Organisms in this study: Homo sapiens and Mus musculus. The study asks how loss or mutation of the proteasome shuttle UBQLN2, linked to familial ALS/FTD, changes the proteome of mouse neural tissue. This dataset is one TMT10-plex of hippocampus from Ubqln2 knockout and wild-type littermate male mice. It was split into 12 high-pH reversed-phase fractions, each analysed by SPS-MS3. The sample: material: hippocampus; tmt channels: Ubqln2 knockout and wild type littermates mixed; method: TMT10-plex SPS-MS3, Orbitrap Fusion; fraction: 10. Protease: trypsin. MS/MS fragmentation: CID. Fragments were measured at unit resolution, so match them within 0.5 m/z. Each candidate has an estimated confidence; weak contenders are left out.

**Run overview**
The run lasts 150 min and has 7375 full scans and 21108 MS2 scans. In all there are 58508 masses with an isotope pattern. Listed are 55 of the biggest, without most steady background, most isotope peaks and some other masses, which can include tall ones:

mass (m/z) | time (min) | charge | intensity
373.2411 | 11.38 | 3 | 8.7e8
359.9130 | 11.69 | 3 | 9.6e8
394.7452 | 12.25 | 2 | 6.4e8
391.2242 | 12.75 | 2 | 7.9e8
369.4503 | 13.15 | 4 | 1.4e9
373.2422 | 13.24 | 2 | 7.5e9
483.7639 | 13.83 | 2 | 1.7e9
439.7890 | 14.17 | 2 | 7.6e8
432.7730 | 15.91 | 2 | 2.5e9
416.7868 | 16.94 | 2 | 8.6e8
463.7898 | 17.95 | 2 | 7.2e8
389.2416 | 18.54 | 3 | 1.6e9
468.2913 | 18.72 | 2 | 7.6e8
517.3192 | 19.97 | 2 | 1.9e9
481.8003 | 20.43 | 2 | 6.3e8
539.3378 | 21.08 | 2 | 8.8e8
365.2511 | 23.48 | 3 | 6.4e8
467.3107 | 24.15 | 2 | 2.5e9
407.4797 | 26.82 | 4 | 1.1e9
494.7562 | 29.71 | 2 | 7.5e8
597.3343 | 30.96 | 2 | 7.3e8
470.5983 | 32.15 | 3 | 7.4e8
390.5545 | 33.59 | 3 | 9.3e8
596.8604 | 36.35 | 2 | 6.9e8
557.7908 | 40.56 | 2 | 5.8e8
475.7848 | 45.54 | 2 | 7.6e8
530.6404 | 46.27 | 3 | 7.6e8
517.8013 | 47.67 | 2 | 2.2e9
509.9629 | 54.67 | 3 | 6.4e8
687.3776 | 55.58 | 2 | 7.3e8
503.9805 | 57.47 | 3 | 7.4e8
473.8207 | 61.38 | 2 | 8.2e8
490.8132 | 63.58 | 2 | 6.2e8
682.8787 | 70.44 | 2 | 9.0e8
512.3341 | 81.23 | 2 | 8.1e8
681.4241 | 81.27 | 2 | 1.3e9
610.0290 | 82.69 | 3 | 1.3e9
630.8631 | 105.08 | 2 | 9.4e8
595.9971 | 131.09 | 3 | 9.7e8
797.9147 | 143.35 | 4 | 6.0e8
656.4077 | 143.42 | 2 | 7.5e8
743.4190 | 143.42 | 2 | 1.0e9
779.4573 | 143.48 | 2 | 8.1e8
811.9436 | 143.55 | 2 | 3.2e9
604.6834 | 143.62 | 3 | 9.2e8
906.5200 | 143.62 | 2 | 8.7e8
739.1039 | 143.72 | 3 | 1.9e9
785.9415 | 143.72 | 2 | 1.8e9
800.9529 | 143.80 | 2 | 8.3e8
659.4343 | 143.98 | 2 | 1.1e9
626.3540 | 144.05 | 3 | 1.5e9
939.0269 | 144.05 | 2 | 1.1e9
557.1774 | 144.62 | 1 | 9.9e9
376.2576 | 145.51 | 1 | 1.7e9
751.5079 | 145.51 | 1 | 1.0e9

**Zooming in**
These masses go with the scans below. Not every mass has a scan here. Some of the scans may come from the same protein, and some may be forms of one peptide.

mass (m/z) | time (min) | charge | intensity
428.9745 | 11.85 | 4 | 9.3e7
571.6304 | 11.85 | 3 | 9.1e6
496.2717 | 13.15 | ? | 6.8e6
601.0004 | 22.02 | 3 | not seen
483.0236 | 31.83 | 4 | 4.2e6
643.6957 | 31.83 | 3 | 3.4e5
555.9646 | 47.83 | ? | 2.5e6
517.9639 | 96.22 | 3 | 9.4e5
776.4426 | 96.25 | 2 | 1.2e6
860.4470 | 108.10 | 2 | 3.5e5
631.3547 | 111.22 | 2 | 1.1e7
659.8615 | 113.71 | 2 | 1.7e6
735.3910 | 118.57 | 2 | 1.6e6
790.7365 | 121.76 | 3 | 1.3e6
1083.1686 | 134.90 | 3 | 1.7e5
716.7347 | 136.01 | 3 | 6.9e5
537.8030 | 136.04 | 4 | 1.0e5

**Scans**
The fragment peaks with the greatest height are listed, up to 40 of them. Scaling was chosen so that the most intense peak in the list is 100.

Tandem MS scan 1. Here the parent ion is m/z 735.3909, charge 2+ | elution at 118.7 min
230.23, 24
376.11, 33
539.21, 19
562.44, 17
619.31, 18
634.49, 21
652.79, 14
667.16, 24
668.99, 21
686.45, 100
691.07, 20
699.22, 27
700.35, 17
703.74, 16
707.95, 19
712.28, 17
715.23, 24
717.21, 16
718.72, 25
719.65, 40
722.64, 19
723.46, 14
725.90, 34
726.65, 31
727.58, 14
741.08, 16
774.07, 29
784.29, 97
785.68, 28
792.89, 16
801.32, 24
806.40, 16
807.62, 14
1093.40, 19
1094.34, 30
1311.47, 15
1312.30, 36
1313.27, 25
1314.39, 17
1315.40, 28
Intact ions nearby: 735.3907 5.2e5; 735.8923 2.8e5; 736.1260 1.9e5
Hits:
#1 (+229.16)-FYEDFYK(+229.16) [firm]
Assigned peaks:
686.45  y3
784.29  b4
725.90  precursor-H2O++
376.11  y1
1094.34  b6
801.32  y4
539.21  y2
1093.40  y6

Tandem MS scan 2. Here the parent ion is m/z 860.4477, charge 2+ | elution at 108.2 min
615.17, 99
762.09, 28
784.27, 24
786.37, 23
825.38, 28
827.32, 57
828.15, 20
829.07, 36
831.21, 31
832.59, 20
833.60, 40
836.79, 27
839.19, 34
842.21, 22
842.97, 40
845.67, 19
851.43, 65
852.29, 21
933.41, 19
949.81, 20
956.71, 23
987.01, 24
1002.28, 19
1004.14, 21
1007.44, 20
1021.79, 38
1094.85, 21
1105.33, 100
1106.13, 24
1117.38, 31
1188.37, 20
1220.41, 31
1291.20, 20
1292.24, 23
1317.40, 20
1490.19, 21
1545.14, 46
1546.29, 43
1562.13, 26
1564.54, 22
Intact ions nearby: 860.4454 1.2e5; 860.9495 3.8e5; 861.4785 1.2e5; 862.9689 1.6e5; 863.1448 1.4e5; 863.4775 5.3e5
Hits:
#1 (+229.16)-AQADFNQLAELDR [firm]
Assigned peaks:
1105.33  y9
615.17  b4
851.43  precursor-H2O++
1220.41  y10
1117.38  b8
762.09  b5
1106.13  y9 isotope
1317.40  b10
1188.37  b9

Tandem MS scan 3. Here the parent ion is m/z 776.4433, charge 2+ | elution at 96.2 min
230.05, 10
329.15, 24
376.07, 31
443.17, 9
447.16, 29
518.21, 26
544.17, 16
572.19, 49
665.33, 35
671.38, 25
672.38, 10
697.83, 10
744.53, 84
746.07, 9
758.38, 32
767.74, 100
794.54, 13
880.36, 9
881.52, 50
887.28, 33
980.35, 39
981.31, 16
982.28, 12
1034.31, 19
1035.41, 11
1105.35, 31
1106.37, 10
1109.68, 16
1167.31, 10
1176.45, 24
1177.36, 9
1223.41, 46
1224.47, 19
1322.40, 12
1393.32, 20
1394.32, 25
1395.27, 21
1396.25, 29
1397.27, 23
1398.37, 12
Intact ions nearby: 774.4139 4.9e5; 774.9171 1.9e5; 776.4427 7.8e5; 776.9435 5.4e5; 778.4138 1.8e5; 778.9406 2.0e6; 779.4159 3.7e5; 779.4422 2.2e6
Hits:
#1 (+229.16)-VNEVSQ(+0.98)FAAK(+229.16) [firm]
Assigned peaks:
881.52  y6
572.19  b3
1223.41  y9
980.35  y7
665.33  y4
887.28  b6
758.38  b5
1105.35  b8
376.07  y1
447.16  y2
518.21  y3
671.38  b4
1176.45  b9
329.15  b1
1224.47  y9 isotope
1034.31  b7
981.31  y7 isotope
1109.68  y8
544.17  a3
794.54  y5
1035.41  b7 isotope
1106.37  b8 isotope
672.38  b4 isotope
443.17  b2
1177.36  b9 isotope

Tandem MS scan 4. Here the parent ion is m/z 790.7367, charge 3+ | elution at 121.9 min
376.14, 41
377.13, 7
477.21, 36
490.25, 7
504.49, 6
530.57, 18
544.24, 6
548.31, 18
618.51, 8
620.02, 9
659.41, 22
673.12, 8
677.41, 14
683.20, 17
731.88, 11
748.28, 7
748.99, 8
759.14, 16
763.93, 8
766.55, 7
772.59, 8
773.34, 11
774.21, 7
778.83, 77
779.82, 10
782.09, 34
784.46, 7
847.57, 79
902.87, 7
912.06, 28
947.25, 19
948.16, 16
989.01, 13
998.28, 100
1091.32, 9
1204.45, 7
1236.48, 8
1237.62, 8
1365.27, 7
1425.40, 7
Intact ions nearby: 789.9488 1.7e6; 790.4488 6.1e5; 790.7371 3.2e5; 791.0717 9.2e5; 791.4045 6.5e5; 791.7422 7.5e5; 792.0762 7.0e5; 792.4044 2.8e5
Hits:
#1 (+229.16)-C(+57.02)MVEESGTLESQLEATK(+229.16) [firm]
Assigned peaks:
998.28  b16++
847.57  b13++
376.14  y1
477.21  y2
782.09  b12-H2O++
912.06  b14++
947.25  b6-H2O or b15++
548.31  y3
683.20  b10++
677.41  y4
989.01  b16-H2O++
773.34  y5-NH3
1236.48  b9
1237.62  b9 isotope
902.87  b14-H2O++
774.21  y5-NH3 isotope
377.13  y1 isotope

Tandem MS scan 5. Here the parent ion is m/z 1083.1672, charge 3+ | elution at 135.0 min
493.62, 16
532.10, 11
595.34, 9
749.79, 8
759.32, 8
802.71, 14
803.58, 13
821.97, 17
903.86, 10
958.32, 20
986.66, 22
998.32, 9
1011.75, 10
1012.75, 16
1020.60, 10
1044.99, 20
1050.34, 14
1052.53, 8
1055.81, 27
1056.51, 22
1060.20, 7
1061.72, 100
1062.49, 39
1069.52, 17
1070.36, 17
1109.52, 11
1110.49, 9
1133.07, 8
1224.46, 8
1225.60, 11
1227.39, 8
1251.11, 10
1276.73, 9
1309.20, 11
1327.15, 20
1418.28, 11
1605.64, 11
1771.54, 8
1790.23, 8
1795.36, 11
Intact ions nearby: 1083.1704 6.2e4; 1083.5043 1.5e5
Hits:
#1 (+229.16)-RQDLEDSLQAQQ(+0.98)YFADANEAESWM(+15.99)R [speculative]
#2 (+229.16)-RQDLEDSLQ(+0.98)AQQYFADANEAESWM(+15.99)R [speculative]
#3 (+229.16)-RQDLEDSLQAQ(+0.98)QYFADANEAESWM(+15.99)R [speculative]
Localization is not certain.
Assigned peaks (first sequence):
1056.51  b7-NH3
986.66  b6
1327.15  b21++
821.97  b12++
1012.75  b15++
1109.52  y9
1605.64  y13
903.86  b13++
1020.60  y8-H2O
1110.49  y9 isotope
595.34  y4
1224.46  y10
1227.39  b19++

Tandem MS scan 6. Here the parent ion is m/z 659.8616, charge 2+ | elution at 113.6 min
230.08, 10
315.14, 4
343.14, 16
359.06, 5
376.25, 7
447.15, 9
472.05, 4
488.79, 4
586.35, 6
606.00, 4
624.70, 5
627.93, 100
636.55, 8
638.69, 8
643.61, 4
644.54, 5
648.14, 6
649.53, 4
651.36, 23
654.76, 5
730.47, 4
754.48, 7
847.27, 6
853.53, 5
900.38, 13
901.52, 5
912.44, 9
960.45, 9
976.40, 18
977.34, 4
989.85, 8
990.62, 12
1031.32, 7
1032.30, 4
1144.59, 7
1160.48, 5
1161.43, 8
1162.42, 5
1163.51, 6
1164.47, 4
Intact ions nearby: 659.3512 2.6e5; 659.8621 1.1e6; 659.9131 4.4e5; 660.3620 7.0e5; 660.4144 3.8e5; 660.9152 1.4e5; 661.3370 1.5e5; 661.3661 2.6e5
Hits:
#1 (+229.16)-EINWQMIR [firm]
Assigned peaks:
900.38  b5
960.45  y7
1031.32  b6
754.48  b4-H2O
1144.59  b7
847.27  y6
586.35  b3
359.06  b1
901.52  b5 isotope
1032.30  b6 isotope

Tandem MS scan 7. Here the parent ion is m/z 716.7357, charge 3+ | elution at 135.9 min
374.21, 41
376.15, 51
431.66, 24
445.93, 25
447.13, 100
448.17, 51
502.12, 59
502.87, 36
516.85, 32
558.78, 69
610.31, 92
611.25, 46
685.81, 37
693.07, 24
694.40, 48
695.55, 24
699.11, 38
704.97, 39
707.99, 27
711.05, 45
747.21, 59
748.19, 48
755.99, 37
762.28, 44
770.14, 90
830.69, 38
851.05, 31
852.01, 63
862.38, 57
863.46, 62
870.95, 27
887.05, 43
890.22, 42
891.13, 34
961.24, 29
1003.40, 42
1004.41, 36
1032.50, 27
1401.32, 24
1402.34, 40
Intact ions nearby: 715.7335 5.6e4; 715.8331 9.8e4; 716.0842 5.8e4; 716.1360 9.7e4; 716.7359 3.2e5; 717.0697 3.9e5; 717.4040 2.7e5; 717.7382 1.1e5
Hits:
#1 (+229.16)-QAFADQLIAVDHYAK(+229.16) [firm]
Assigned peaks:
447.13  y2
610.31  y3
770.14  b12++
558.78  b8++
747.21  y4
502.12  b7++
862.38  y5
376.15  y1
694.40  y10++
611.25  y3 isotope
762.28  b5
887.05  b14++
890.22  b6
1003.40  b7
374.21  y4++
516.85  y7++
961.24  y6
1032.50  y7
445.93  b6++
431.66  y5++

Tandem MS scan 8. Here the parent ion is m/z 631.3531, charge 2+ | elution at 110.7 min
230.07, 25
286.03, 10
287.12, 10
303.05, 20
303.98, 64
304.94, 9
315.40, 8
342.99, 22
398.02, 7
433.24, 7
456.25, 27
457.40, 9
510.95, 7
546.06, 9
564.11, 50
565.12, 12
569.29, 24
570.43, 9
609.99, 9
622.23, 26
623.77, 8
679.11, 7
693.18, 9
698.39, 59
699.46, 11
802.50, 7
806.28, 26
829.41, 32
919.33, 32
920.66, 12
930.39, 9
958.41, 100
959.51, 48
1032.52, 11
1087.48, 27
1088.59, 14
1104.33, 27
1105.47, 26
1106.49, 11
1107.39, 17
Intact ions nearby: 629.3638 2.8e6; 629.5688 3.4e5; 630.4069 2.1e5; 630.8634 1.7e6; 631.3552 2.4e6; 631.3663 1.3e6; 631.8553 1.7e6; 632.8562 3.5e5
Hits:
#1 (+229.16)-LLIEMEQ(+0.98)R [good]
Assigned peaks:
958.41  b6
303.98  y2
698.39  b4
564.11  y4
959.51  b6 isotope
919.33  y7
829.41  b5
456.25  b2
1087.48  b7
806.28  y6
622.23  precursor-H2O++
569.29  b3
1088.59  b7 isotope
565.12  y4 isotope
699.46  b4 isotope
286.03  y2-H2O
457.40  b2 isotope
570.43  b3 isotope
546.06  y4-H2O
693.18  y5
433.24  y3

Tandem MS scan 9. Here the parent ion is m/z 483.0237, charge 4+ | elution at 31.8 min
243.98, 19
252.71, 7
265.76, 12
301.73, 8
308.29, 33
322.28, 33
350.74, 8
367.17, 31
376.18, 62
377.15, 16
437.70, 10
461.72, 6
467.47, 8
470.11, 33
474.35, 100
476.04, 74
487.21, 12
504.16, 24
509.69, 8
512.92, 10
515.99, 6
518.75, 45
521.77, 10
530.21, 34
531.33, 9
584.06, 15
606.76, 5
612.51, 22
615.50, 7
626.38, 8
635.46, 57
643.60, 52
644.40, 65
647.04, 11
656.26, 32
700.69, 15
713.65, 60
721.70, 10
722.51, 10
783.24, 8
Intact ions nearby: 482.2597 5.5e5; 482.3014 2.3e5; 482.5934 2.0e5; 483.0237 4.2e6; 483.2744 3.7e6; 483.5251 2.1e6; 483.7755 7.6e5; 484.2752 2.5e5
Hits:
#1 (+229.16)-HYLGNRPVGSDQK(+229.16) [firm]
Assigned peaks:
476.04  b11+++
376.18  y1
713.65  b11++
518.75  b12+++
530.21  b2
322.28  b3++
656.26  b10++
367.17  b1
504.16  y2
612.51  b9++
377.15  y1 isotope
700.69  y11++
584.06  b8++
265.76  b2++
487.21  y2-NH3
647.04  b10-H2O++
437.70  b10+++
521.77  y12+++
531.33  b2 isotope
350.74  b4++ or b7-H2O+++
467.47  y11+++
252.71  y2++

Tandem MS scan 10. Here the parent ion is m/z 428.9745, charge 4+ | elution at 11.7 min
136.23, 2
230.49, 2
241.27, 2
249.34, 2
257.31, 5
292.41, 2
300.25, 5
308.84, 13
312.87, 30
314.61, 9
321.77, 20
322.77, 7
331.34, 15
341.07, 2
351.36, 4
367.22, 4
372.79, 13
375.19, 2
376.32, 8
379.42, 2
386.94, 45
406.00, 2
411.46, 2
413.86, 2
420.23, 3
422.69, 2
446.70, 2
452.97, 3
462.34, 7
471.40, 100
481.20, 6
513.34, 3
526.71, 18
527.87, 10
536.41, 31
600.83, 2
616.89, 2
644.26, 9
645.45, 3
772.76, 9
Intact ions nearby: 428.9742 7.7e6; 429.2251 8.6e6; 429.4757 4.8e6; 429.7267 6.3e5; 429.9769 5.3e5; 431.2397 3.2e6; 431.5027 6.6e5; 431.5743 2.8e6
Hits:
#1 (+229.16)-HGGYQPSDEHK(+229.16) [firm]
Assigned peaks:
471.40  y6++
386.94  b5++
536.41  b8++
321.77  y3++
308.84  y6-H2O+++ or y6-NH3+++
314.61  y6+++
644.26  b4
376.32  y1
462.34  y6-H2O++
481.20  b3
257.31  y2++
367.22  b1
513.34  y2
422.69  y5++
600.83  b9++
241.27  b3++
379.42  y4++
136.23  imm(Y)
616.89  y8++

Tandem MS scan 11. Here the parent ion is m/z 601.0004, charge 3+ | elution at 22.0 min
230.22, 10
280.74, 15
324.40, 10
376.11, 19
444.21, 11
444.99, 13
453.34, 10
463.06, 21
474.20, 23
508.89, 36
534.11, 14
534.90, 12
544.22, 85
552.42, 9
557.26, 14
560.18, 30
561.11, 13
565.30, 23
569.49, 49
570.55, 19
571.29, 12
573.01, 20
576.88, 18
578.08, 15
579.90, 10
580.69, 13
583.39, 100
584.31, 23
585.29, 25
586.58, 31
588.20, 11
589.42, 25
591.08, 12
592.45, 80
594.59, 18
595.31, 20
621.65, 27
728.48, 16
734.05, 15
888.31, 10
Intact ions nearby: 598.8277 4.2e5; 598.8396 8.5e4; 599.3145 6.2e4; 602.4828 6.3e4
Hits:
#1 (+229.16)-RPESAPAESSPSK(+229.16) [good]
Assigned peaks:
560.18  y3
621.65  b10++
463.06  y2
376.11  y1
280.74  y3++
534.11  b8++
561.11  y3 isotope

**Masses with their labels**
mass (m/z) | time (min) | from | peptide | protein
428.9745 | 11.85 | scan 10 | (+229.16)-HGGYQPSDEHK(+229.16) | Ckb
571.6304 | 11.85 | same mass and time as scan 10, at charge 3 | (+229.16)-HGGYQPSDEHK(+229.16) | Ckb
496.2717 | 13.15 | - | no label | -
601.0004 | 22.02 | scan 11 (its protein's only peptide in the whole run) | (+229.16)-RPESAPAESSPSK(+229.16) | Sos1 (rests on one peptide)
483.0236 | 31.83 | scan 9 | (+229.16)-HYLGNRPVGSDQK(+229.16) | Bltp3b
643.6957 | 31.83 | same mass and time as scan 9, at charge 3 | (+229.16)-HYLGNRPVGSDQK(+229.16) | Bltp3b
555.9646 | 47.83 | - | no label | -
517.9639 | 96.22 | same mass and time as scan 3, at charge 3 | (+229.16)-VNEVSQ(+0.98)FAAK(+229.16) | Sptan1
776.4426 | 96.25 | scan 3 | (+229.16)-VNEVSQ(+0.98)FAAK(+229.16) | Sptan1
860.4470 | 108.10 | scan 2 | (+229.16)-AQADFNQLAELDR | Sptan1
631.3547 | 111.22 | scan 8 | (+229.16)-LLIEMEQ(+0.98)R | Ckb
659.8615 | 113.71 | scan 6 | (+229.16)-EINWQMIR | Bltp3b
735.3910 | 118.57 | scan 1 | (+229.16)-FYEDFYK(+229.16) | Depdc5
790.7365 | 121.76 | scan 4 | (+229.16)-C(+57.02)MVEESGTLESQLEATK(+229.16) | Sptan1
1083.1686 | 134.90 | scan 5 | (+229.16)-RQDLEDSLQAQQ(+0.98)YFADANEAESWM(+15.99)R (only a guess) | Sptan1, if the peptide is right
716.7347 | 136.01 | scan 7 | (+229.16)-QAFADQLIAVDHYAK(+229.16) | Sptan1
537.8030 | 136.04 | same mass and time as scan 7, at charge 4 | (+229.16)-QAFADQLIAVDHYAK(+229.16) | Sptan1

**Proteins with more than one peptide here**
- Scans 2, 3, 4 and 7: 4 peptides of Spectrin alpha chain, non-erythrocytic 1 (Sptan1, P16546). These scans cover residues 205-214, 1505-1519, 2143-2155 and 2233-2249 of its 2472 residues. Scan 5 may belong here too.
- Scans 6 and 9: 2 peptides of Bridge-like lipid transfer protein family member 3B (Bltp3b, A2RSJ4). These scans cover residues 182-189 and 1230-1242 of its 1457 residues.
- Scans 8 and 10: 2 peptides of Creatine kinase B-type (Ckb, Q04447). These scans cover residues 97-107 and 359-366 of its 381 residues.